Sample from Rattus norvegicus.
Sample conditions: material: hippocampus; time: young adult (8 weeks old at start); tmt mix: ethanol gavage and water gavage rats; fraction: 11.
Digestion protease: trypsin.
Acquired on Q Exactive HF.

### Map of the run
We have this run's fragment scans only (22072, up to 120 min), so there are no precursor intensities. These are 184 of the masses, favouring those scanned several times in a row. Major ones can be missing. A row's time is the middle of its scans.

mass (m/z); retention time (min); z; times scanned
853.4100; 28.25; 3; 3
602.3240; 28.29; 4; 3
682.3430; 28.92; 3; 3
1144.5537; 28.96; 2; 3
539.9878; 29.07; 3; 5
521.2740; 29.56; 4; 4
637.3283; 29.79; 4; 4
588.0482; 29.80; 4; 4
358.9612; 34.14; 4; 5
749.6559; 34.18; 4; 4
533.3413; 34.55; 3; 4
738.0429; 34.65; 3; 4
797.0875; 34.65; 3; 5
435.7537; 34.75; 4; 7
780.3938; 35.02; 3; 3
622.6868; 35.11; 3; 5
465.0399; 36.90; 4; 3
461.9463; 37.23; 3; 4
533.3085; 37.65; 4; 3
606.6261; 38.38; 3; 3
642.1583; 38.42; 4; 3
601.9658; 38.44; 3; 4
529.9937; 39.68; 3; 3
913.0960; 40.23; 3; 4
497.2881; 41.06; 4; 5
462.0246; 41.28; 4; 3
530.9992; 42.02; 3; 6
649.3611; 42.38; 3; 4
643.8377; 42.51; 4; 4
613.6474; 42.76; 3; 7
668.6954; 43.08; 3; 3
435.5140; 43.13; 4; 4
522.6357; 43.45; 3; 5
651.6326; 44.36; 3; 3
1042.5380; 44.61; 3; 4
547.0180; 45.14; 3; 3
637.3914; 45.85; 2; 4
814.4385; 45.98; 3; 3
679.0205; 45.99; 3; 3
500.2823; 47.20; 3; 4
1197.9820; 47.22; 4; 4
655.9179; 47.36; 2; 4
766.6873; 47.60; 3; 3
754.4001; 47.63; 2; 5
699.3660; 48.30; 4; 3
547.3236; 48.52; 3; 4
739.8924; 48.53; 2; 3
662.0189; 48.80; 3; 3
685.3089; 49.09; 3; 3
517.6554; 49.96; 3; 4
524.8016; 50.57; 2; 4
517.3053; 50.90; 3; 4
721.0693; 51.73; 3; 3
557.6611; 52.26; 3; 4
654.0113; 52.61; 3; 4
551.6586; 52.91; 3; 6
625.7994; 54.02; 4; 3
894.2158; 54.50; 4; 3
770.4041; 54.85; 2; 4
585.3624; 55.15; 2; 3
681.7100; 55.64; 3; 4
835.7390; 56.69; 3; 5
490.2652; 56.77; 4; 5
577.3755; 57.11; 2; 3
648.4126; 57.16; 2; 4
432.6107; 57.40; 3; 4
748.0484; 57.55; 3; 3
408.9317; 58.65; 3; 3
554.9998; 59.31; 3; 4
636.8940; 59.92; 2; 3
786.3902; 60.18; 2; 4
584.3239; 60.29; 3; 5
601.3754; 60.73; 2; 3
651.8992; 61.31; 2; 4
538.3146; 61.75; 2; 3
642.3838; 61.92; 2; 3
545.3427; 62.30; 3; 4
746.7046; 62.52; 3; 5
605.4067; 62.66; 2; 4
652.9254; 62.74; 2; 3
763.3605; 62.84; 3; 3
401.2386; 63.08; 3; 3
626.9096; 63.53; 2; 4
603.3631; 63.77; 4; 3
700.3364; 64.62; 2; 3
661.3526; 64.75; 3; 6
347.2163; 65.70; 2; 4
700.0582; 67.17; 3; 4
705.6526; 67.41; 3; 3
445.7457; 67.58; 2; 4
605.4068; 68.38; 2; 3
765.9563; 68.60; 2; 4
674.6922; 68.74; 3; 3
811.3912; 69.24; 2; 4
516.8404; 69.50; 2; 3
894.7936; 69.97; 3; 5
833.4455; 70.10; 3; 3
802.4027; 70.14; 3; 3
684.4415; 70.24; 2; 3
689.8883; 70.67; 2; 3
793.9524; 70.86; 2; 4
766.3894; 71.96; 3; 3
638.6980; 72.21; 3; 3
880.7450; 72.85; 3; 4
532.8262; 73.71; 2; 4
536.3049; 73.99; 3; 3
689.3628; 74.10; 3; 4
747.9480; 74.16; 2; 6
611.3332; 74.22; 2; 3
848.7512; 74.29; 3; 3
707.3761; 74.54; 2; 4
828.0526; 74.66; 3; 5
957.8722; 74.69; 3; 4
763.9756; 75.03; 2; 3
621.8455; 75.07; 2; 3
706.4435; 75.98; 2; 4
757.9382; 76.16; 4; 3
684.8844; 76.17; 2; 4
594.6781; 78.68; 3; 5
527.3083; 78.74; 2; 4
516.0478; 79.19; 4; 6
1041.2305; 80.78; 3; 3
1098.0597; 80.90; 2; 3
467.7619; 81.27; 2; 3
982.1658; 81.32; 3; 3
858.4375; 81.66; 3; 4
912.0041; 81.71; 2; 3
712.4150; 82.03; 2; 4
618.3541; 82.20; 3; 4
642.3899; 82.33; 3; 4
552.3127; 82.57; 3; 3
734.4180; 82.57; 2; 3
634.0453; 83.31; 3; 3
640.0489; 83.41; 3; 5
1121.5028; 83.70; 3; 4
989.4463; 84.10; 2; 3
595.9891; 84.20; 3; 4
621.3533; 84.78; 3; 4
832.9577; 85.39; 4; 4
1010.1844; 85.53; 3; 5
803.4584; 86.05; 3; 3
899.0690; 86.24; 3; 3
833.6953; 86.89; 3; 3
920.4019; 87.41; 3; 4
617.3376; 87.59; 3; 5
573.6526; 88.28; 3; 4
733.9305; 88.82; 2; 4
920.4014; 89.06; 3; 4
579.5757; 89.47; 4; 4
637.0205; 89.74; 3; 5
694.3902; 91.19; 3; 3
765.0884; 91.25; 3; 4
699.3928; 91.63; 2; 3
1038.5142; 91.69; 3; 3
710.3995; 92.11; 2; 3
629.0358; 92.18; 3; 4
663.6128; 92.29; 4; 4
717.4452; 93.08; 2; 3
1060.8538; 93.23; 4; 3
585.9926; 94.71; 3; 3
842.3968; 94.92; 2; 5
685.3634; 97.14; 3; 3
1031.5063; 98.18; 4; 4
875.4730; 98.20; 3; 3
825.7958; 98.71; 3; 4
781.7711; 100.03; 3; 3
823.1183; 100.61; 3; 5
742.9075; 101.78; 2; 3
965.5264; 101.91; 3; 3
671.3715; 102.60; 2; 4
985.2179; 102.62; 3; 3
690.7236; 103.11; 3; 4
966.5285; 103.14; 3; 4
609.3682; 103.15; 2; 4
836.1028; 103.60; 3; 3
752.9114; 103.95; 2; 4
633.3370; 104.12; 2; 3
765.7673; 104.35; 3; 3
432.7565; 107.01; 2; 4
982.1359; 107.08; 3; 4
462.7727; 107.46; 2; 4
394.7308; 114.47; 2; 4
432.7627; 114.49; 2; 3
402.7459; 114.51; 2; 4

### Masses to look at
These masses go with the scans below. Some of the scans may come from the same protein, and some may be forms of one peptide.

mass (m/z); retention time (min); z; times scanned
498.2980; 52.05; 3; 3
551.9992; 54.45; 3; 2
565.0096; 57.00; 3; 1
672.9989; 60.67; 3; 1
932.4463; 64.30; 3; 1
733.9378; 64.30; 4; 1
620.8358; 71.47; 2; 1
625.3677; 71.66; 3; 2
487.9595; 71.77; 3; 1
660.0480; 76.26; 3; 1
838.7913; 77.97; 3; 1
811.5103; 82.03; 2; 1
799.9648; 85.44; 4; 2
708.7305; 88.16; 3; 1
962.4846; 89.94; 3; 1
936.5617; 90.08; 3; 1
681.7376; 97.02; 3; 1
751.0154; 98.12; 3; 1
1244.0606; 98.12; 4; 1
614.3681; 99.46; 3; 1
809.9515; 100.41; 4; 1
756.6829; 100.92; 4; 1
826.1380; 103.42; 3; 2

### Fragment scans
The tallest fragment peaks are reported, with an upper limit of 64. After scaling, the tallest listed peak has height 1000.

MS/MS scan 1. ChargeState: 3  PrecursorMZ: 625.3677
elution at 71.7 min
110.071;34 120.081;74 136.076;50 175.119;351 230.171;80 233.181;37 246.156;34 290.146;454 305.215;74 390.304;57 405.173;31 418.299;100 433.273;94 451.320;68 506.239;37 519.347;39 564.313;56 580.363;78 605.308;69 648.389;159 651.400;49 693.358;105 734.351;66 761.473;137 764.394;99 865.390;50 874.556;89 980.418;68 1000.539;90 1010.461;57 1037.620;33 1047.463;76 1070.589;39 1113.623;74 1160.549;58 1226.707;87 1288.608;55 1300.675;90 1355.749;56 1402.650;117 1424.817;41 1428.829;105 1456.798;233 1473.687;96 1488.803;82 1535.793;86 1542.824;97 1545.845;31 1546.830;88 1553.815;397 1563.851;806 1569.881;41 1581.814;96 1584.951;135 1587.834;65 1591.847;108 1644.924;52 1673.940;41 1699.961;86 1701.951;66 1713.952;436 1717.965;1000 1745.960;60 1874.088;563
Candidates:
  (+304.21)-ITELLYK(+304.21)DDR (99%)
Source protein: Leucine-rich PPR motif-containing protein, mitochondrial (Lrpprc, Q5SGE0)
Matched peaks: {"precursor": 1874.088, "y2": 290.146, "y1": 175.119, "y9": 1456.798, "b3": 648.389, "b4": 761.473, "b8": 1584.951, "b1": 418.299, "y5": 1000.539, "b5": 874.556, "y7": 1226.707, "cleaved tag": 305.215, "y6": 1113.623, "a1": 390.304, "y8": 1355.749, "Imm-Y": 136.076, "b2": 519.347, "b6": 1037.620, "y3": 405.173}

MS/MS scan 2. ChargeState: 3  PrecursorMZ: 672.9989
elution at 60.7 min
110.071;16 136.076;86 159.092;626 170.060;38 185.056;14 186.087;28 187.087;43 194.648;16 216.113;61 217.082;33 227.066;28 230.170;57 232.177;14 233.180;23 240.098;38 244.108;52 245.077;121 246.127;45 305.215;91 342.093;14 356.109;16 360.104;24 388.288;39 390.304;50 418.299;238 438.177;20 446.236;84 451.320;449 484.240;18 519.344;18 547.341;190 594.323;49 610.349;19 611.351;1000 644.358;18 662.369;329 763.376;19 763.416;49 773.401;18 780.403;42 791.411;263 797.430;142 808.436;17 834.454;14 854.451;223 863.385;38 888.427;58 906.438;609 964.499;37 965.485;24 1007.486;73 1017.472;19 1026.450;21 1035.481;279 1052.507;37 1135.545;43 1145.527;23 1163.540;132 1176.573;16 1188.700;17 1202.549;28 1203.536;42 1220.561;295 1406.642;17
Candidates:
  (+304.21)-IEDEDEQGWC(+57.02)K(+304.21) (99%)
Source protein: Protein kinase C and casein kinase substrate in neurons 2 protein (Pacsin2, Q9QY17)
Matched peaks: {"y2": 611.351, "Imm-W": 159.092, "b5": 906.438, "y1": 451.320, "b3": 662.369, "b8": 1220.561, "b6": 1035.481, "b4": 791.411, "b1": 418.299, "y4": 854.451, "b2": 547.341, "y3": 797.430, "b7": 1163.540, "internal ED": 245.077, "cleaved tag": 305.215, "a6": 1007.486, "internal GW-CO": 216.113, "b5-H2O": 888.427, "internal GW": 244.108, "a1": 390.304, "y2-NH3": 594.323, "a4": 763.416, "a7": 1135.545, "y3-NH3": 780.403, "b8-NH3": 1203.536, "internal ED-CO": 217.082, "internal ED-H2O": 227.066, "internal QG": 186.087, "b8-H2O": 1202.549, "internal DED": 360.104, "y5-NH3": 965.485, "b7-H2O": 1145.527, "b6-H2O": 1017.472, "b3-H2O": 644.358, "a2": 519.344, "b4-H2O": 773.401, "b9": 1406.642, "internal DED-H2O": 342.093}

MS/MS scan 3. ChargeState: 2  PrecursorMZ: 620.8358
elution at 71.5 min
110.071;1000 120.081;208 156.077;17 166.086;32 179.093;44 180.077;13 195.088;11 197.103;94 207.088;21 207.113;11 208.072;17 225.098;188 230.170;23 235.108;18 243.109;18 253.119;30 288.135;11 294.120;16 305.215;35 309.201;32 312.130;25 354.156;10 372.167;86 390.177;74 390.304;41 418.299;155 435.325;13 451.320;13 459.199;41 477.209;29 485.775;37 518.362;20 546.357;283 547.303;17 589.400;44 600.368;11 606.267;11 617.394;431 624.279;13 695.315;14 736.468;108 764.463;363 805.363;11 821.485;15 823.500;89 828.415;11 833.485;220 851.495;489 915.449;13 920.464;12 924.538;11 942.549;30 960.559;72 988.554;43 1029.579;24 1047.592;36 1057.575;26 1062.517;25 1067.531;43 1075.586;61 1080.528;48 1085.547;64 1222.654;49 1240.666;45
Candidates:
  (+304.21)-LQAFSHSF (99%)
Source protein: Tumor protein D52 (Tpd52, A0ABK0LBP7)
Matched peaks: {"Imm-H": 110.071, "b5": 851.495, "b3": 617.394, "b4": 764.463, "b2": 546.357, "b5-H2O": 833.485, "Imm-F": 120.081, "internal SH": 225.098, "b1": 418.299, "a4": 736.468, "internal SH-CO": 197.103, "a5": 823.500, "y3-H2O": 372.167, "y3": 390.177, "a6": 960.559, "b7": 1075.586, "precursor": 1240.666, "a3": 589.400, "b6": 988.554, "y4-H2O": 459.199, "a1": 390.304, "b6-H2O(2+)": 485.775, "a7": 1047.592, "cleaved tag": 305.215, "y1": 166.086, "y2": 253.119, "y4": 477.209, "b7-H2O": 1057.575, "internal SHS": 312.130, "internal SH-H2O": 207.088, "a2": 518.362, "y2-H2O": 235.108, "internal SHS-H2O": 294.120, "y6": 695.315, "y5": 624.279, "y5-H2O": 606.267, "b3-NH3": 600.368, "y7-H2O": 805.363}

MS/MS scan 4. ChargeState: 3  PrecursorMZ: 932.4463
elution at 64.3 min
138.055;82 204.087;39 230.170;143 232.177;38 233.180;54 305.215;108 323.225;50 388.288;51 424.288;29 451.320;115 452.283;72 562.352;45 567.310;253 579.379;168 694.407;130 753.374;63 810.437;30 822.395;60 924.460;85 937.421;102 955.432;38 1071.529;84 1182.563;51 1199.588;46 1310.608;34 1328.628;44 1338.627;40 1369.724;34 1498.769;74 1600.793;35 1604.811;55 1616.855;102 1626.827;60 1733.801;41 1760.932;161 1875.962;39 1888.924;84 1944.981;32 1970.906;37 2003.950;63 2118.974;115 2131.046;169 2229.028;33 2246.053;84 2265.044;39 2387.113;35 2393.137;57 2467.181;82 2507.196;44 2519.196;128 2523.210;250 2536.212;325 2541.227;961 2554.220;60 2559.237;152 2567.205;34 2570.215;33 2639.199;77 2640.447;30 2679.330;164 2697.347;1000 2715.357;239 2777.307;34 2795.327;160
Candidates:
  (+304.21)-FDGES(+79.97)DK(+304.21)EQFDDDQK(+304.21) (99%)
Source protein: Calmodulin-regulated spectrin-associated protein 2 (Camsap2, D4AEC2)
Matched peaks: {"b2": 567.310, "y13-H3PO4": 2131.046, "y2": 579.379, "y9": 1760.932, "precursor": 2795.327, "y3": 694.407, "y1": 451.320, "b13-H3PO4": 2118.974, "cleaved tag": 305.215, "b6-H3PO4": 937.421, "y5": 924.460, "b11-H3PO4": 1888.924, "y6": 1071.529, "y14-H3PO4": 2246.053, "b8-H3PO4": 1498.769, "b1": 452.283, "b4": 753.374, "b12-H3PO4": 2003.950, "b9-H3PO4": 1626.827, "b5-H3PO4": 822.395, "y7-NH3": 1182.563, "y7": 1199.588, "y2-NH3": 562.352, "y8": 1328.628, "y10": 1875.962, "b7-H3PO4": 1369.724, "y8-H2O": 1310.608, "y13": 2229.028, "y11-H3PO4": 1944.981, "a1": 424.288}

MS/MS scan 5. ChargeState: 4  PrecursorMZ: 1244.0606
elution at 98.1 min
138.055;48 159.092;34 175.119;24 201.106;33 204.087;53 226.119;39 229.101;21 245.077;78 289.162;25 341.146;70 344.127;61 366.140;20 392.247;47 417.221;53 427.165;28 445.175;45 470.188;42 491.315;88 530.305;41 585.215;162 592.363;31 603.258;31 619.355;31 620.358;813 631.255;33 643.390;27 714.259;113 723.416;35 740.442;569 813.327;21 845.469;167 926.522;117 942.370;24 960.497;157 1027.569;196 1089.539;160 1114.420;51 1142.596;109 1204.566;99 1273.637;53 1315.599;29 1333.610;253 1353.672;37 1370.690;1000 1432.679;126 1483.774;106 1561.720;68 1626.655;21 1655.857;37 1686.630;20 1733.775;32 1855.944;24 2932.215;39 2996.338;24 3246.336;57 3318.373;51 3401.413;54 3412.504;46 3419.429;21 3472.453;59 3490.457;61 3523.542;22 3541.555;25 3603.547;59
Candidates:
  (+304.21)-SVEPQDEDEVEGDMLEDEEEEGHWEATALPMDTWPLLQNR (99%)
Source protein: Protein deacetylase HDAC6 (Hdac6, A0A8I6GM68)
Matched peaks: {"y11": 1370.690, "b3": 620.358, "y6": 740.442, "b9": 1333.610, "y8": 1027.569, "b5": 845.469, "internal PQDED": 585.215, "b7": 1089.539, "b6": 960.497, "b10": 1432.679, "y7": 926.522, "internal PQDEDE": 714.259, "y9": 1142.596, "y12": 1483.774, "b8": 1204.566, "b2": 491.315, "internal DE": 245.077, "internal PQD": 341.146, "b11": 1561.720, "b28": 3490.457, "internal PMD": 344.127, "b29": 3603.547, "b28-H2O": 3472.453, "b27-H2O": 3401.413, "y10": 1273.637, "y3": 417.221, "b26": 3318.373, "b1": 392.247, "y29": 3412.504, "internal PMDT": 445.175, "internal EPQD": 470.188, "y4": 530.305, "internal PQ": 226.119, "b23": 2932.215, "y11-NH3": 1353.672, "y14": 1655.857, "y6-NH3": 723.416, "Imm-W": 159.092, "internal PMDTW": 631.255, "internal PM-CO": 201.106, "b13": 1733.775, "a3": 592.363, "b9-H2O": 1315.599, "y5": 643.390, "y2": 289.162, "y30": 3541.555, "y25": 2996.338, "y16": 1855.944, "y1": 175.119, "y30-H2O": 3523.542, "internal PM": 229.101, "b27": 3419.429}

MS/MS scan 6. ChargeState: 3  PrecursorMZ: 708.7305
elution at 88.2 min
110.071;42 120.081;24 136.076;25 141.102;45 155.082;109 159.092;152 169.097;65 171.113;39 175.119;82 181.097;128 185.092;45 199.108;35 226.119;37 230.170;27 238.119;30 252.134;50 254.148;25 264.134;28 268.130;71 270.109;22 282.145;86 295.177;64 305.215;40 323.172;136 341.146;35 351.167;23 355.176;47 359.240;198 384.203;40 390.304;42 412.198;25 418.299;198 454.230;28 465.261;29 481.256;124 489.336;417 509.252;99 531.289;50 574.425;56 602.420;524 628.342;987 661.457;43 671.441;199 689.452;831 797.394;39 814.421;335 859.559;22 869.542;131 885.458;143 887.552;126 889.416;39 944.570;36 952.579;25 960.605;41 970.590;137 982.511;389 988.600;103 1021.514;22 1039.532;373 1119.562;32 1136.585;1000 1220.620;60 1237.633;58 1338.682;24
Candidates:
  (+304.21)-LAISPTTPGPAWPGDALR (99%)
Source protein: Neurochondrin (Ncdn, O35095)
Matched peaks: {"y11": 1136.585, "y6": 628.342, "b4": 689.452, "b3": 602.420, "b2": 489.336, "y9": 982.511, "y10": 1039.532, "y7": 814.421, "b4-H2O": 671.441, "y3": 359.240, "b1": 418.299, "Imm-W": 159.092, "y8": 885.458, "b7-H2O": 970.590, "internal PGPA": 323.172, "b6-H2O": 869.542, "internal PT-H2O": 181.097, "b6": 887.552, "internal PG": 155.082, "b7": 988.600, "internal PGPAW": 509.252, "y1": 175.119, "internal PA": 169.097, "y12": 1237.633, "a3": 574.425, "internal PGP": 252.134, "y5": 531.289, "internal PAW": 355.176, "internal SP": 185.092, "internal PA-CO": 141.102, "a4": 661.457, "a1": 390.304, "a7": 960.605, "cleaved tag": 305.215, "y7-NH3": 797.394, "internal PT-CO": 171.113, "internal GPA": 226.119, "internal PT": 199.108, "internal PGDA": 341.146, "y11-NH3": 1119.562, "internal PTTPG": 454.230, "internal GPAW": 412.198, "y13": 1338.682, "y10-H2O": 1021.514, "a6": 859.559, "internal PGD": 270.109}

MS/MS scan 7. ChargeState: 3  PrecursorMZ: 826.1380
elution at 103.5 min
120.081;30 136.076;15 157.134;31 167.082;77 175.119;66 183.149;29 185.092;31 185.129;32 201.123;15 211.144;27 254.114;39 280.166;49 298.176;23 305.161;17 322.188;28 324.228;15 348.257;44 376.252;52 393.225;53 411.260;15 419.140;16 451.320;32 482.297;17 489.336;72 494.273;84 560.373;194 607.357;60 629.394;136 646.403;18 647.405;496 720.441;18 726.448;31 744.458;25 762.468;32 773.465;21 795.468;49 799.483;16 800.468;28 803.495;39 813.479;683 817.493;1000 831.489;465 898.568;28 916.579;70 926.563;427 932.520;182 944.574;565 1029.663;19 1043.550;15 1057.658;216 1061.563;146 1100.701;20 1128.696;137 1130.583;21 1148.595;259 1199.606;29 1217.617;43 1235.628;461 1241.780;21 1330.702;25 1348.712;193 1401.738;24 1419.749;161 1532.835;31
Candidates:
  (+304.21)-ALASPSLIALSSEDPILTAFR (99%)
Source protein: Transient receptor potential cation channel subfamily C member 5 (Trpc5, Q8VD38)
Matched peaks: {"y7": 817.493, "b6-H2O": 813.479, "b7": 944.574, "b4": 647.405, "b6": 831.489, "y11": 1235.628, "b7-H2O": 926.563, "y10": 1148.595, "b8": 1057.658, "b3": 560.373, "y12": 1348.712, "y8": 932.520, "y13": 1419.749, "y9": 1061.563, "b9": 1128.696, "b4-H2O": 629.394, "y4": 494.273, "internal SP-H2O": 167.082, "b2": 489.336, "a7": 916.579, "y1": 175.119, "y5": 607.357, "y3": 393.225, "b1": 376.252, "internal PSL-H2O": 280.166, "a1": 348.257, "y11-H2O": 1217.617, "a6": 803.495, "internal LA": 185.129, "internal SP": 185.092, "internal LA-CO": 157.134, "y14": 1532.835, "b5-H2O": 726.448, "Imm-F": 120.081, "internal PI-CO": 183.149, "y7-NH3": 800.468, "y2": 322.188, "internal PI": 211.144, "y12-H2O": 1330.702, "b5": 744.458, "y13-H2O": 1401.738, "internal PSL": 298.176, "b10": 1241.780, "y10-H2O": 1130.583, "a9": 1100.701, "a8": 1029.663, "y6": 720.441, "internal PSLIA": 482.297, "y2-NH3": 305.161, "internal SSED": 419.140, "y7-H2O": 799.483, "internal SL": 201.123, "internal PIL": 324.228, "internal PSLI": 411.260, "y9-H2O": 1043.550}

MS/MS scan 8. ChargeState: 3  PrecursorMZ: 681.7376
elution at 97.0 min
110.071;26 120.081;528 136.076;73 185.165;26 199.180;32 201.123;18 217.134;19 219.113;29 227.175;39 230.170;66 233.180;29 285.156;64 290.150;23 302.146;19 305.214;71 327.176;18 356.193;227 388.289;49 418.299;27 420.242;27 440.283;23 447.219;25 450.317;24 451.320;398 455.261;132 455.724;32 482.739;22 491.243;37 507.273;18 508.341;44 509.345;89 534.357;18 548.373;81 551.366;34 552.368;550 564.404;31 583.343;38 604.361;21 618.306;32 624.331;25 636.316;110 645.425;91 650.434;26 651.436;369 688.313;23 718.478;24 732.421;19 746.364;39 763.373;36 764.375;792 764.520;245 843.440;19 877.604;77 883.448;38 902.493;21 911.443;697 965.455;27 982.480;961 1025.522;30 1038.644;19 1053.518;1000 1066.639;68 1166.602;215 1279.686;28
Candidates:
  (+304.21)-DSEQFAALLLVTK(+304.21) (99%)
Source protein: Neurochondrin (Ncdn, O35095)
Matched peaks: {"b7": 1053.518, "b6": 982.480, "b4": 764.375, "b5": 911.443, "y2": 552.368, "Imm-F": 120.081, "y1": 451.320, "y3": 651.436, "y4": 764.520, "b8": 1166.602, "b3": 636.316, "y5": 877.604, "cleaved tag": 305.214, "b4-H2O": 746.364, "internal LL": 227.175, "a5": 883.448, "b3-H2O": 618.306, "internal LL-CO": 199.180, "a7": 1025.522, "internal FA": 219.113, "b9": 1279.686, "b1": 420.242, "b6-NH3": 965.455, "internal FAA": 290.150, "y2-H2O": 534.357, "b2": 507.273, "internal VT": 201.123}

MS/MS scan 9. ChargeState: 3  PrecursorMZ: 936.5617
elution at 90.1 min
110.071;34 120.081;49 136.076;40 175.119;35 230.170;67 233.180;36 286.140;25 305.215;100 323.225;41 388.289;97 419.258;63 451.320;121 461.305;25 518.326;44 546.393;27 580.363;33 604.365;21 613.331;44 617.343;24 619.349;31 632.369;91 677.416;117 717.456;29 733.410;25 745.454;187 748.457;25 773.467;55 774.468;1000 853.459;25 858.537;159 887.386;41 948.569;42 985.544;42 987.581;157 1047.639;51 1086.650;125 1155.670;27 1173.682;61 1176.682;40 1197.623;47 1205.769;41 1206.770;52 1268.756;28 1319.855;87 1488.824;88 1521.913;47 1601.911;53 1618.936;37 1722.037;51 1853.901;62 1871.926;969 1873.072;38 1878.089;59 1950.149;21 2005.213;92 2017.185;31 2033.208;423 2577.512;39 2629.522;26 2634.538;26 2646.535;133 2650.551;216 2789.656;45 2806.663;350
Candidates:
  (+304.21)-NVNLIEVSLSDLK(+304.21)PPEK(+304.21) (99%)
Source protein: Calmodulin-regulated spectrin-associated protein 2 (Camsap2, D4AEC2)
Matched peaks: {"y4": 774.468, "b4": 745.454, "b5": 858.537, "b6": 987.581, "b7": 1086.650, "y1": 451.320, "y3": 677.416, "cleaved tag": 305.215, "b3": 632.369, "b11": 1488.824, "y6": 1319.855, "b1": 419.258, "b8": 1173.682, "b12": 1601.911, "y5": 1206.770, "y10": 1722.037, "y8": 1521.913, "b2": 518.326, "y2": 580.363, "b13-NH3": 2017.185, "a4": 717.456, "b9-H2O": 1268.756, "b8-H2O": 1155.670, "internal LK(+304.21)": 546.393, "internal SDLK(+304.21)": 748.457, "y12": 1950.149}

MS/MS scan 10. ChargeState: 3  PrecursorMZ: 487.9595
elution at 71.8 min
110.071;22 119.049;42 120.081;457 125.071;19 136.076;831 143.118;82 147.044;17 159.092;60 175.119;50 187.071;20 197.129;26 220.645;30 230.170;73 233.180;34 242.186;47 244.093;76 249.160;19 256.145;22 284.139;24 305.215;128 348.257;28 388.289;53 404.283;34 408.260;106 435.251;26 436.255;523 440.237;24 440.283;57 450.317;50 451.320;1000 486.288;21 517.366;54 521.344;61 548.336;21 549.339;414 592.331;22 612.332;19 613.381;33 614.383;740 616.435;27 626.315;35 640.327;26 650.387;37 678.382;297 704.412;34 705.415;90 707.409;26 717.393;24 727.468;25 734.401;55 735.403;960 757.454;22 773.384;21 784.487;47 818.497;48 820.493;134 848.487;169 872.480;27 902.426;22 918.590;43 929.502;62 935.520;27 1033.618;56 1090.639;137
Candidates:
  (+304.21)-MIEGLYK(+304.21) (99%)
Source protein: Calmodulin-regulated spectrin-associated protein 2 (Camsap2, D4AEC2)
Matched peaks: {"y1": 451.320, "b4": 735.403, "Imm-Y": 136.076, "y2": 614.383, "b1": 436.255, "b2": 549.339, "b3": 678.382, "b5": 848.487, "a5": 820.493, "cleaved tag": 305.215, "a1": 408.260, "a2": 521.344, "y4": 784.487, "a3": 650.387, "a4": 707.409, "y3": 727.468, "b4-H2O": 717.393, "internal EG": 187.071}

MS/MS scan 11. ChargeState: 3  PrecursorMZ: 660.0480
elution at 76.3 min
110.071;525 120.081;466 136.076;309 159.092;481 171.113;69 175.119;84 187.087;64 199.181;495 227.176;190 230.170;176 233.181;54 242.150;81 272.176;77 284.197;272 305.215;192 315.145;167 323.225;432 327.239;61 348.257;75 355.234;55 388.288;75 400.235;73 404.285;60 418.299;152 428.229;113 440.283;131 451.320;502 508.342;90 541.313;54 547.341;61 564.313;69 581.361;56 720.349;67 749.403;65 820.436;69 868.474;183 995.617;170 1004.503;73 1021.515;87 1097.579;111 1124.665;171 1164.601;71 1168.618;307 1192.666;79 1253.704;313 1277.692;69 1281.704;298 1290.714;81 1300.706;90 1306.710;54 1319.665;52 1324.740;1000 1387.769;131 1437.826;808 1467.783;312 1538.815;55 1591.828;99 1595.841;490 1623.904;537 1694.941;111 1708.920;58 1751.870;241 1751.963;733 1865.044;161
Candidates:
  ILGAWLAEETSSLRK(+304.21) (99%)
Source protein: Neurochondrin (Ncdn, O35095)
Matched peaks: {"y9": 1324.740, "y10": 1437.826, "y13": 1751.963, "y11": 1623.904, "y1": 451.320, "a2": 199.181, "Imm-W": 159.092, "y8": 1253.704, "b3": 284.197, "cleaved tag": 305.215, "b2": 227.176, "y7": 1124.665, "y6": 995.617, "internal GAW": 315.145, "y14": 1865.044, "internal LGAW": 428.229, "y12": 1694.941, "internal LGA": 242.150, "internal LG": 171.113, "a4": 327.239, "b4": 355.234, "b5": 541.313}

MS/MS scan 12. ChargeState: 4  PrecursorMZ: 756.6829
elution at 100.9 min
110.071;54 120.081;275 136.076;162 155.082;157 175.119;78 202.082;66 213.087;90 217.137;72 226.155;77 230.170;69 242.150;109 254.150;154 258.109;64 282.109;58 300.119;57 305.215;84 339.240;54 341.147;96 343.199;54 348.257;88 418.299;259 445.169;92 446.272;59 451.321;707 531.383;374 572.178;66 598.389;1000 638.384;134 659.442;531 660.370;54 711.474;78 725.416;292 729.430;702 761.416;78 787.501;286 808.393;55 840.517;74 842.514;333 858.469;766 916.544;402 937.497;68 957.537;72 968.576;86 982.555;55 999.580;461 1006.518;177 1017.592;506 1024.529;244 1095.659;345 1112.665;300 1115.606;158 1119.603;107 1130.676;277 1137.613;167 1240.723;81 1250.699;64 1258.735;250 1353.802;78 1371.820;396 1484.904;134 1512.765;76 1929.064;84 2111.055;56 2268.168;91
Candidates:
  (+304.21)-IIQQETLQLINSNEPGVIMFK(+304.21) (99%)
Source protein: Mediator of RNA polymerase II transcription subunit 14 (Med14, D4A020)
Matched peaks: {"y2": 598.389, "y1": 451.321, "y3": 729.430, "b3": 659.442, "b6": 1017.592, "b6-H2O": 999.580, "b5": 916.544, "b9": 1371.820, "b2": 531.383, "y7": 1095.659, "y4": 842.514, "b7-H2O": 1112.665, "b4": 787.501, "b7": 1130.676, "Imm-F": 120.081, "b1": 418.299, "b8": 1258.735, "internal PG": 155.082, "internal PGV": 254.150, "b10": 1484.904, "internal IQ": 242.150, "internal NEP": 341.147, "internal NSNE": 445.169, "b14": 1929.064, "cleaved tag": 305.215, "b8-H2O": 1240.723, "b9-H2O": 1353.802, "internal NS": 202.082, "internal QE": 258.109, "internal TLQ": 343.199}

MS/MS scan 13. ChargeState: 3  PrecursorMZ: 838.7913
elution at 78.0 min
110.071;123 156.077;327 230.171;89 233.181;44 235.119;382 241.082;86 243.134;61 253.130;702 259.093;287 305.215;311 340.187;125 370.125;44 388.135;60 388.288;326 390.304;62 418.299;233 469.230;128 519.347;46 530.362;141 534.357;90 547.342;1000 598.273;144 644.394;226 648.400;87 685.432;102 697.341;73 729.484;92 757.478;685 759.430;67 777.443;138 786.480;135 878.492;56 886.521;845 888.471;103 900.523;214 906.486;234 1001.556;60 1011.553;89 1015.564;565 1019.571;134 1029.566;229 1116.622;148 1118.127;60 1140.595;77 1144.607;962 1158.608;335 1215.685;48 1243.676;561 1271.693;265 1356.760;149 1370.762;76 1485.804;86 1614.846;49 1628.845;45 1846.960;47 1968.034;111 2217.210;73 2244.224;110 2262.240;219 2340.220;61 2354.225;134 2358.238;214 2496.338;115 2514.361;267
Candidates:
  (+304.21)-LEPLEEEVIEENTK(+304.21)PH (99%)
Source protein: N-terminal EF-hand calcium-binding protein 1 (Necab1, Q9ESB5)
Matched peaks: {"b2": 547.342, "b7": 1144.607, "b5": 886.521, "y2": 253.130, "b4": 757.478, "b6": 1015.564, "b8": 1243.676, "y2-H2O": 235.119, "y7": 1158.608, "y1": 156.077, "cleaved tag": 305.215, "internal EE": 259.093, "precursor": 2514.361, "y8": 1271.693, "b1": 418.299, "y6": 1029.566, "b3": 644.394, "b14": 2262.240, "y5": 900.523, "b9": 1356.760, "internal PLEEE": 598.273, "internal K(+304.21)P": 530.362, "internal ENTK(+304.21)": 777.443, "y4": 786.480, "internal EPLE": 469.230, "internal EPL": 340.187, "Imm-H": 110.071, "y14": 1968.034, "b14-H2O": 2244.224, "y3": 685.432, "a4": 729.484, "internal TK(+304.21)": 534.357, "y6-H2O": 1011.553, "internal NTK(+304.21)": 648.400, "internal EE-H2O": 241.082, "b10": 1485.804, "y7-H2O": 1140.595, "y9": 1370.762, "internal PLEEEV": 697.341, "a1": 390.304, "internal LE": 243.134, "internal EEE": 388.135, "b11": 1614.846, "a8": 1215.685, "a2": 519.347, "y11": 1628.845, "internal EEE-H2O": 370.125}

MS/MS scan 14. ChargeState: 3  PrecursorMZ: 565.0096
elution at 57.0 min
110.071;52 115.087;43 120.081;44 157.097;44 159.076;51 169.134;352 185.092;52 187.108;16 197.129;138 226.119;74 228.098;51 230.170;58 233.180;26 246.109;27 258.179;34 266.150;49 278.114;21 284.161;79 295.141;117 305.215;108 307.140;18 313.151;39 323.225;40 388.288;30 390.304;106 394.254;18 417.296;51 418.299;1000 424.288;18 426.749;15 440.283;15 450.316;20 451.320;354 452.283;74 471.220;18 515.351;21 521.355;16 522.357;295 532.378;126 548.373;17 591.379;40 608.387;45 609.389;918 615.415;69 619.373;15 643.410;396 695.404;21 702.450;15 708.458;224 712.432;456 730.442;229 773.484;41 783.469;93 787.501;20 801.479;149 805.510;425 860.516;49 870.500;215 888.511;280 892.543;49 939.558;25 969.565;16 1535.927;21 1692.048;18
Candidates:
  (+304.21)-LPQSASPVSAK(+304.21) (99%)
Source protein: Protein deacetylase HDAC6 (Hdac6, A0A8I6GM68)
Matched peaks: {"b1": 418.299, "y3": 609.389, "b4-H2O": 712.432, "y5": 805.510, "b3": 643.410, "y1": 451.320, "internal PV-CO": 169.134, "y2": 522.357, "b6": 888.511, "b4": 730.442, "y4": 708.458, "b6-H2O": 870.500, "b5": 801.479, "internal PV": 197.129, "internal PQS-H2O": 295.141, "cleaved tag": 305.215, "a1": 390.304, "b5-H2O": 783.469, "internal SPV": 284.161, "internal PQ": 226.119, "a3": 615.415, "internal SP": 185.092, "internal SAS-H2O": 228.098, "internal SA": 159.076, "internal SPV-H2O": 266.150, "a6": 860.516, "y6": 892.543, "internal SP-CO": 157.097, "a5": 773.484, "y3-H2O": 591.379, "internal PQS": 313.151, "internal SAS": 246.109, "b2": 515.351, "y5-H2O": 787.501, "y5-H2O(2+)": 394.254, "internal PQSAS": 471.220, "internal VS": 187.108, "a4": 702.450}

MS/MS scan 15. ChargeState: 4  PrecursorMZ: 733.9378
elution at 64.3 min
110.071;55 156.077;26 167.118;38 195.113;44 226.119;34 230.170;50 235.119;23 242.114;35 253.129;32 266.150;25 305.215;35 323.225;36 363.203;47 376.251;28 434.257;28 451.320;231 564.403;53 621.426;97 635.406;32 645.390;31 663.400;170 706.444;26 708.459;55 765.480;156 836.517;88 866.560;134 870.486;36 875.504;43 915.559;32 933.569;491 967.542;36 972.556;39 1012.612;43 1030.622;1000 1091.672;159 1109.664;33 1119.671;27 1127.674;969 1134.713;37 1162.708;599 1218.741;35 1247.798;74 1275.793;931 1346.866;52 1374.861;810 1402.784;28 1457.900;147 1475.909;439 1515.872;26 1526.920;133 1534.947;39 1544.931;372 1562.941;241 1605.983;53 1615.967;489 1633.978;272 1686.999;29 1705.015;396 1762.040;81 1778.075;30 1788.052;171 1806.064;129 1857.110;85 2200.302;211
Candidates:
  (+304.21)-EK(+304.21)PQALVTSAATPPPAGSGIK(+304.21) (99%)
Source protein: Craniofacial development protein 1 (Cfdp1, Q75UQ2)
Matched peaks: {"y8": 1030.622, "y9": 1127.674, "b6": 1275.793, "b7": 1374.861, "b5": 1162.708, "y7": 933.569, "b10-H2O": 1615.967, "b8": 1475.909, "b11": 1705.015, "b9-H2O": 1544.931, "b10": 1633.978, "b9": 1562.941, "y1": 451.320, "b12-H2O": 1788.052, "b4": 1091.672, "y5": 765.480, "b8-H2O": 1457.900, "b2": 866.560, "b12": 1806.064, "y3": 621.426, "y6": 836.517, "a6": 1247.798, "y4": 708.459, "a10": 1605.983, "y2": 564.403, "a7": 1346.866, "internal PPPA": 363.203, "internal PP": 195.113, "y8-H2O": 1012.612, "a9": 1534.947, "internal PP-CO": 167.118, "a5": 1134.713, "cleaved tag": 305.215, "internal PQ": 226.119, "y9-H2O": 1109.664, "y7-H2O": 915.559, "a12": 1778.075, "b11-H2O": 1686.999, "b1": 434.257, "internal PPA": 266.150}

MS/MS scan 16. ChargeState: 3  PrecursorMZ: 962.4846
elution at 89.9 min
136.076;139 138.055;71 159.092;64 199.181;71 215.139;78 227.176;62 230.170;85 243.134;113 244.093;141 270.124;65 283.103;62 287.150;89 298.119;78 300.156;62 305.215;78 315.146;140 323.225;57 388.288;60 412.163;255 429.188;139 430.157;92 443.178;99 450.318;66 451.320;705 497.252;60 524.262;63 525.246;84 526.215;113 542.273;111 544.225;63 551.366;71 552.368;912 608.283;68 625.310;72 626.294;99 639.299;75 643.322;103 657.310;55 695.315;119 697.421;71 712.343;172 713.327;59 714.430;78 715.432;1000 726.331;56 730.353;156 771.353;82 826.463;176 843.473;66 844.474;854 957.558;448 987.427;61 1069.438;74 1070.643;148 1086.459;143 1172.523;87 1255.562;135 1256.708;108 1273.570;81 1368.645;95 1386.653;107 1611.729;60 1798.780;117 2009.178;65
Candidates:
  QWNLTSPSEETLNEGELLEYTK(+304.21) (99%)
Source protein: Calmodulin-regulated spectrin-associated protein 2 (Camsap2, D4AEC2)
Matched peaks: {"y3": 715.432, "y2": 552.368, "y4": 844.474, "y1": 451.320, "y5": 957.558, "b3-NH3": 412.163, "y4-H2O": 826.463, "b6-H2O": 712.343, "b6": 730.353, "y6": 1070.643, "internal NE": 244.093, "b2": 315.146, "b3": 429.188, "Imm-Y": 136.076, "b11-H2O": 1255.562, "b16-NH3": 1798.780, "internal EL": 243.134, "b4": 542.273, "y8": 1256.708, "b12": 1386.653, "b5": 643.322, "internal PSEE": 443.178, "b5-NH3": 626.294, "b12-H2O": 1368.645, "internal NEGE": 430.157, "a2": 287.150, "b10": 1172.523, "b4-NH3": 525.246, "b11": 1273.570, "b2-NH3": 298.119, "cleaved tag": 305.215, "internal LT": 215.139, "b5-H2O": 625.310, "y3-H2O": 697.421, "internal LL-CO": 199.181, "Imm-W": 159.092, "internal PSEET": 544.225, "b4-H2O": 524.262, "internal LL": 227.176, "internal GEL": 300.156, "b14-H2O": 1611.729, "b6-NH3": 713.327, "internal PSEETL": 657.310}

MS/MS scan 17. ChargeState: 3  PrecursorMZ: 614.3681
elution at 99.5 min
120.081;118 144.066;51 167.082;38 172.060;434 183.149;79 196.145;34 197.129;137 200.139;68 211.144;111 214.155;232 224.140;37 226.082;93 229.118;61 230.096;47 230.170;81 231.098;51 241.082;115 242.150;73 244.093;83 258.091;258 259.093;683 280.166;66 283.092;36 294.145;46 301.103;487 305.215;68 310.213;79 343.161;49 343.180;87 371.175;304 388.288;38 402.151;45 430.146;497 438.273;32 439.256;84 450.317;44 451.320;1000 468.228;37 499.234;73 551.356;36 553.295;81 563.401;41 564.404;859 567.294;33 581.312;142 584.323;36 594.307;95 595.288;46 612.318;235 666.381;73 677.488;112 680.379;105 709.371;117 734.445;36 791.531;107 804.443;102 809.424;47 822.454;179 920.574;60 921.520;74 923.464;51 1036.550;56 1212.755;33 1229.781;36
Candidates:
  QLPC(+57.02)IPLVENLLK(+304.21) (99%)
Source protein: Calmodulin-regulated spectrin-associated protein 2 (Camsap2, D4AEC2)
Matched peaks: {"y1": 451.320, "y2": 564.404, "internal LPC(+57.02)": 371.175, "b5": 612.318, "a2": 214.155, "b7": 822.454, "internal PC(+57.02)IPL": 581.312, "b6": 709.371, "y3": 677.488, "y4": 791.531, "internal PC(+57.02)IPLV": 680.379, "b7-H2O": 804.443, "b5-H2O": 594.307, "internal PLVE": 439.256, "internal PLVEN": 553.295, "internal PLV": 310.213, "b8": 921.520, "b2": 242.150, "b4": 499.234, "internal PLVENL": 666.381, "cleaved tag": 305.215, "y5": 920.574, "internal VEN": 343.161, "b5-NH3": 595.288, "internal PC(+57.02)IP": 468.228, "b2-H2O": 224.140, "a5": 584.323, "y8": 1229.781, "y8-NH3": 1212.755}

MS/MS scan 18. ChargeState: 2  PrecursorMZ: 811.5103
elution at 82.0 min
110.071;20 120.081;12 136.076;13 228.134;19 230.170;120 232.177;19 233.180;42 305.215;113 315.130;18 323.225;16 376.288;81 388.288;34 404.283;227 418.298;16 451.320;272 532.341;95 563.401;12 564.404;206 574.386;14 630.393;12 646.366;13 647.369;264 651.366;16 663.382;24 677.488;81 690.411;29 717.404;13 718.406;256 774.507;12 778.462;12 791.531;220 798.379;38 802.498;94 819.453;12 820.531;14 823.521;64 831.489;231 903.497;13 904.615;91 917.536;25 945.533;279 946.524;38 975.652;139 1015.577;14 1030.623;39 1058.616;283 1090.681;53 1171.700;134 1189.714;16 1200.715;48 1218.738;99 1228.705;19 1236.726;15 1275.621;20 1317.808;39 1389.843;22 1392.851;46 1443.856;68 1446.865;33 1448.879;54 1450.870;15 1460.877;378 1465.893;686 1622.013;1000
Candidates:
  (+304.21)-VQDAINILK(+304.21) (99%)
Source protein: Leucine-rich PPR motif-containing protein, mitochondrial (Lrpprc, Q5SGE0)
Matched peaks: {"precursor": 1622.013, "b7": 1058.616, "b6": 945.533, "y1": 451.320, "b3": 647.369, "b4": 718.406, "b5": 831.489, "b1": 404.283, "y4": 791.531, "y2": 564.404, "y6": 975.652, "b8": 1171.700, "cleaved tag": 305.215, "y8": 1218.738, "b2": 532.341, "precursor-H2O(2+)": 802.498, "y5": 904.615, "a1": 376.288, "y3": 677.488, "y7": 1090.681, "a7": 1030.623, "a4": 690.411, "a6": 917.536, "internal IN": 228.134, "internal QDA": 315.130, "y4-NH3": 774.507}

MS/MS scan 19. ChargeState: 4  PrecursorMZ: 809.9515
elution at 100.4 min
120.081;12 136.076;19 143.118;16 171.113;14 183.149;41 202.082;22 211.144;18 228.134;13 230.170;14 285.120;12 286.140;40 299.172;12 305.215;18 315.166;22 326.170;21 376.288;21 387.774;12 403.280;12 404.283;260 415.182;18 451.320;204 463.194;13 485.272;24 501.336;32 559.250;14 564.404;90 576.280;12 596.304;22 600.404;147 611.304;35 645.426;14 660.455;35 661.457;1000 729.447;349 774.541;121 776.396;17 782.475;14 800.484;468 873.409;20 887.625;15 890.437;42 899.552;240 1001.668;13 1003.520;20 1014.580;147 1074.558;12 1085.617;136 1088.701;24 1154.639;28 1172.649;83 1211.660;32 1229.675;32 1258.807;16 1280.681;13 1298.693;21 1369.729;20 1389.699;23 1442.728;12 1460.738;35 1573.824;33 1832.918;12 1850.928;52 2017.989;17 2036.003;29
Candidates:
  (+304.21)-VPVEAVDASGC(+57.02)AINYQGLSNLLPLK(+304.21) (99%)
Source protein: Distal membrane-arm assembly complex protein 2 (Dmac2, Q5I0I4)
Matched peaks: {"y3": 661.457, "b5": 800.484, "b4": 729.447, "b1": 404.283, "b6": 899.552, "y1": 451.320, "b3": 600.404, "b7": 1014.580, "b8": 1085.617, "y4": 774.541, "y2": 564.404, "b9": 1172.649, "b15": 1850.928, "internal LP-CO": 183.149, "internal AVD": 286.140, "b12": 1460.738, "internal PVEAVD": 611.304, "b13": 1573.824, "b2": 501.336, "b10-H2O": 1211.660, "b10": 1229.675, "b17": 2036.003, "b9-H2O": 1154.639, "y7": 1088.701, "b11": 1389.699, "internal SN": 202.082, "internal LSN": 315.166, "a1": 376.288, "internal PVE": 326.170, "Imm-Y": 136.076, "cleaved tag": 305.215, "internal LP": 211.144, "internal EAVD": 415.182, "b17-H2O": 2017.989, "internal AV-CO": 143.118, "y9": 1258.807, "y5": 887.625, "internal AV": 171.113, "b5-H2O": 782.475, "internal NYQG": 463.194, "internal IN": 228.134, "y6": 1001.668, "b12-H2O": 1442.728, "y4(2+)": 387.774, "internal AIN": 299.172, "b15-H2O": 1832.918}

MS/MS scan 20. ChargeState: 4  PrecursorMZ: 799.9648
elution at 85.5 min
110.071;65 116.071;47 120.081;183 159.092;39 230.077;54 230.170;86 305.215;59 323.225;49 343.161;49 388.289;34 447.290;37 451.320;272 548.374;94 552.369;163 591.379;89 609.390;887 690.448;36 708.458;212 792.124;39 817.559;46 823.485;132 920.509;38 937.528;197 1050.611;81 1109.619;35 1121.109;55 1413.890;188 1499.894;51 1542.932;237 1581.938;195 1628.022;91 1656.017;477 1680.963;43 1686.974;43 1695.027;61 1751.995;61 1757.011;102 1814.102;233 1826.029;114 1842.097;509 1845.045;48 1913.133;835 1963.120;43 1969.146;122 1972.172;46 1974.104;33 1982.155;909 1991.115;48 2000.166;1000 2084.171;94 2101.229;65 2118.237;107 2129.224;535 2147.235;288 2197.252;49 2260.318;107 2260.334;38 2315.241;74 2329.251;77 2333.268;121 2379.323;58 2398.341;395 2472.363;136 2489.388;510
Candidates:
  (+304.21)-K(+304.21)K(+304.21)EDELWASFLNDVGTK(+304.21) (99%)
Source protein: Craniofacial development protein 1 (Cfdp1, Q75UQ2)
Matched peaks: {"b9": 2000.166, "b9-H2O": 1982.155, "y3": 609.390, "b8": 1913.133, "b10-H2O": 2129.224, "b13": 2489.388, "b7": 1842.097, "b6": 1656.017, "b10": 2147.235, "y1": 451.320, "b5": 1542.932, "a7": 1814.102, "y4": 708.458, "y6": 937.528, "b4": 1413.890, "Imm-F": 120.081, "y2": 552.369, "b13-NH3": 2472.363, "y5": 823.485, "b11": 2260.318, "a6": 1628.022, "y3-H2O": 591.379, "y7": 1050.611, "cleaved tag": 305.215, "internal ND": 230.077, "internal LND": 343.161, "a9": 1972.172, "b12(3+)": 792.124, "Imm-W": 159.092, "y6-NH3": 920.509, "y4-H2O": 690.448}

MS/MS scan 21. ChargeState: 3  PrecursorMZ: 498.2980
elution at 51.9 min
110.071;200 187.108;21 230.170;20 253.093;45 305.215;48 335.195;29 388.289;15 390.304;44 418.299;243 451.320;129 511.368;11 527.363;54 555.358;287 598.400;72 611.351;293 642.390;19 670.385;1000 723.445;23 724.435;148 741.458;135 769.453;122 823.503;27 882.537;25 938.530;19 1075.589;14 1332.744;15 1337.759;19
Candidates:
  (+304.21)-IHDVLC(+57.02)K(+304.21) (99%)
Source protein: Leucine-rich PPR motif-containing protein, mitochondrial (Lrpprc, Q5SGE0)
Matched peaks: {"b3": 670.385, "y2": 611.351, "b2": 555.358, "b1": 418.299, "Imm-H": 110.071, "y3": 724.435, "a4": 741.458, "y1": 451.320, "b4": 769.453, "a2": 527.363, "cleaved tag": 305.215, "internal HD": 253.093, "a1": 390.304, "y4": 823.503, "b5": 882.537, "a3": 642.390, "y5": 938.530, "y6": 1075.589}

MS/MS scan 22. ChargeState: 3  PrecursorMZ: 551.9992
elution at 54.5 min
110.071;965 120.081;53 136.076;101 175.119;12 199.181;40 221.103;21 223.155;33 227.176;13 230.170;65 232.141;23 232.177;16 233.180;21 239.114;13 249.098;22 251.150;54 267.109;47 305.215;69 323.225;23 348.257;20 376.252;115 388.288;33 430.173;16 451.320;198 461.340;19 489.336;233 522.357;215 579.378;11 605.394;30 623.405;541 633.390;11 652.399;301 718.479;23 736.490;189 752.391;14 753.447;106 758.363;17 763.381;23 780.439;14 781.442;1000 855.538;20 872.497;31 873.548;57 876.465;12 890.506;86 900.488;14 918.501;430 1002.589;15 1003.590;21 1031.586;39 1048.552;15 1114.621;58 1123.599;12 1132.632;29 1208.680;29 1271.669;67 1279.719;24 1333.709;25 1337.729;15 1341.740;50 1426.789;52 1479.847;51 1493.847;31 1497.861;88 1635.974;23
Candidates:
  (+304.21)-ALYEHLTAK(+304.21) (99%)
Source protein: Leucine-rich PPR motif-containing protein, mitochondrial (Lrpprc, Q5SGE0)
Matched peaks: {"b4": 781.442, "Imm-H": 110.071, "y3": 623.405, "b5": 918.501, "b3": 652.399, "b2": 489.336, "y2": 522.357, "y1": 451.320, "y4": 736.490, "b1": 376.252, "a4": 753.447, "Imm-Y": 136.076, "a5": 890.506, "cleaved tag": 305.215, "b7-H2O": 1114.621, "y5": 873.548, "internal HL": 251.150, "internal EH": 267.109, "b6": 1031.586, "internal HL-CO": 223.155, "y3-H2O": 605.394, "b7": 1132.632, "y4-H2O": 718.479, "internal EH-H2O": 249.098, "a6": 1003.590, "a1": 348.257, "y5-H2O": 855.538, "a2": 461.340, "internal YEH": 430.173, "y6": 1002.589, "b5-H2O": 900.488, "internal EH-CO": 239.114}

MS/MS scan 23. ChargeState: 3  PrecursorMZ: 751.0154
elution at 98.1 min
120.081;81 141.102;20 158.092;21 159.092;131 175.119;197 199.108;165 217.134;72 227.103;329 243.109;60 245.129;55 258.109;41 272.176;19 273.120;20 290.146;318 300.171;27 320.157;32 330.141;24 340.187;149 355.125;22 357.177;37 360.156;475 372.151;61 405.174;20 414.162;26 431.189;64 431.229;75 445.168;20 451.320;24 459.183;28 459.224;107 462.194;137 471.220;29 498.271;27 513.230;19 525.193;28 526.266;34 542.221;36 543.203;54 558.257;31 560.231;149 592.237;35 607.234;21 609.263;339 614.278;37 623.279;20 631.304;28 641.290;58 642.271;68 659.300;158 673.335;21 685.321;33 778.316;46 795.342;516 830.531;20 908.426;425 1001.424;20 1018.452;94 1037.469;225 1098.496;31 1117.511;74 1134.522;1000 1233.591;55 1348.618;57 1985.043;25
Candidates:
  TSNQEVPFDVPELWFGDDR (99%)
Source protein: Leucine-rich PPR motif-containing protein, mitochondrial (Lrpprc, Q5SGE0)
Matched peaks: {"y9": 1134.522, "y6": 795.342, "internal PFD": 360.156, "y7": 908.426, "y5": 609.263, "internal PE": 227.103, "y2": 290.146, "y8": 1037.469, "y1": 175.119, "internal PE-CO": 199.108, "b6": 659.300, "internal PEL": 340.187, "b5": 560.231, "y4": 462.194, "Imm-W": 159.092, "internal VPFD": 459.224, "b9": 1018.452, "Imm-F": 120.081, "b10": 1117.511, "internal PF-CO": 217.134, "b6-NH3": 642.271, "b4": 431.189, "internal NQE": 372.151, "internal NQ": 243.109, "b6-H2O": 641.290, "y11": 1348.618, "internal PF": 245.129, "y10": 1233.591, "b5-NH3": 543.203, "y6-NH3": 778.316, "internal QE": 258.109, "internal QEV": 357.177, "b5-H2O": 542.221, "y5-NH3": 592.237, "internal PELW": 526.266, "internal PFDVPE": 685.321, "internal NQEV": 471.220, "a6": 631.304, "internal SNQE": 459.183, "internal LW": 300.171, "b4-NH3": 414.162, "internal SNQ": 330.141, "internal PELWF": 673.335, "y1-NH3": 158.092, "y2-NH3": 273.120, "y3": 405.174, "b9-NH3": 1001.424, "y4-NH3": 445.168, "internal LW-CO": 272.176}

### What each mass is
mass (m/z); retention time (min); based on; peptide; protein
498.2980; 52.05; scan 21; (+304.21)-IHDVLC(+57.02)K(+304.21); Lrpprc
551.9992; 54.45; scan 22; (+304.21)-ALYEHLTAK(+304.21); Lrpprc
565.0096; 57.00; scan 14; (+304.21)-LPQSASPVSAK(+304.21); Hdac6
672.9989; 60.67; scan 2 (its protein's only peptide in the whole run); (+304.21)-IEDEDEQGWC(+57.02)K(+304.21); Pacsin2 (rests on one peptide)
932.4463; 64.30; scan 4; (+304.21)-FDGES(+79.97)DK(+304.21)EQFDDDQK(+304.21); Camsap2
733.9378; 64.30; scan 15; (+304.21)-EK(+304.21)PQALVTSAATPPPAGSGIK(+304.21); Cfdp1
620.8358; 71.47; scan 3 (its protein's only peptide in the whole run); (+304.21)-LQAFSHSF; Tpd52 (rests on one peptide)
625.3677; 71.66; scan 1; (+304.21)-ITELLYK(+304.21)DDR; Lrpprc
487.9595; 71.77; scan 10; (+304.21)-MIEGLYK(+304.21); Camsap2
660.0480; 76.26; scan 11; ILGAWLAEETSSLRK(+304.21); Ncdn
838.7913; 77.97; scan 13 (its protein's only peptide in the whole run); (+304.21)-LEPLEEEVIEENTK(+304.21)PH; Necab1 (rests on one peptide)
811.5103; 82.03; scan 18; (+304.21)-VQDAINILK(+304.21); Lrpprc
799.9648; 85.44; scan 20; (+304.21)-K(+304.21)K(+304.21)EDELWASFLNDVGTK(+304.21); Cfdp1
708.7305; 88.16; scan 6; (+304.21)-LAISPTTPGPAWPGDALR; Ncdn
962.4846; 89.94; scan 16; QWNLTSPSEETLNEGELLEYTK(+304.21); Camsap2
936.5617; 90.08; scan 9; (+304.21)-NVNLIEVSLSDLK(+304.21)PPEK(+304.21); Camsap2
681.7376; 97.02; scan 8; (+304.21)-DSEQFAALLLVTK(+304.21); Ncdn
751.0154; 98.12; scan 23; TSNQEVPFDVPELWFGDDR; Lrpprc
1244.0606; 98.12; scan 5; (+304.21)-SVEPQDEDEVEGDMLEDEEEEGHWEATALPMDTWPLLQNR; Hdac6
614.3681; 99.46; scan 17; QLPC(+57.02)IPLVENLLK(+304.21); Camsap2
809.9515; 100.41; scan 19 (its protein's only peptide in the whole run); (+304.21)-VPVEAVDASGC(+57.02)AINYQGLSNLLPLK(+304.21); Dmac2 (rests on one peptide)
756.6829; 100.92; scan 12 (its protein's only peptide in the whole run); (+304.21)-IIQQETLQLINSNEPGVIMFK(+304.21); Med14 (rests on one peptide)
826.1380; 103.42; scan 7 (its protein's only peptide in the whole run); (+304.21)-ALASPSLIALSSEDPILTAFR; Trpc5 (rests on one peptide)

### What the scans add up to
- Scans 1, 18, 21, 22 and 23: 5 peptides of Leucine-rich PPR motif-containing protein, mitochondrial (Lrpprc, Q5SGE0). These scans cover residues 559-568, 763-771, 857-863, 1001-1019 and 1337-1345 of its 1392 residues.
- Scans 4, 9, 10, 16 and 17: 5 peptides of Calmodulin-regulated spectrin-associated protein 2 (Camsap2, D4AEC2). These scans cover residues 238-250, 855-876, 1101-1117, 1125-1139 and 1418-1424 of its 1470 residues.
- Scans 5 and 14: 2 peptides of Protein deacetylase HDAC6 (Hdac6, A0A8I6GM68). These scans cover residues 471-510 and 885-895 of its 1183 residues.
- Scans 6, 8 and 11: 3 peptides of Neurochondrin (Ncdn, O35095). These scans cover residues 49-61, 398-412 and 445-462 of its 729 residues.
- Scans 15 and 20: 2 peptides of Craniofacial development protein 1 (Cfdp1, Q75UQ2). These scans cover residues 104-120 and 195-215 of its 295 residues.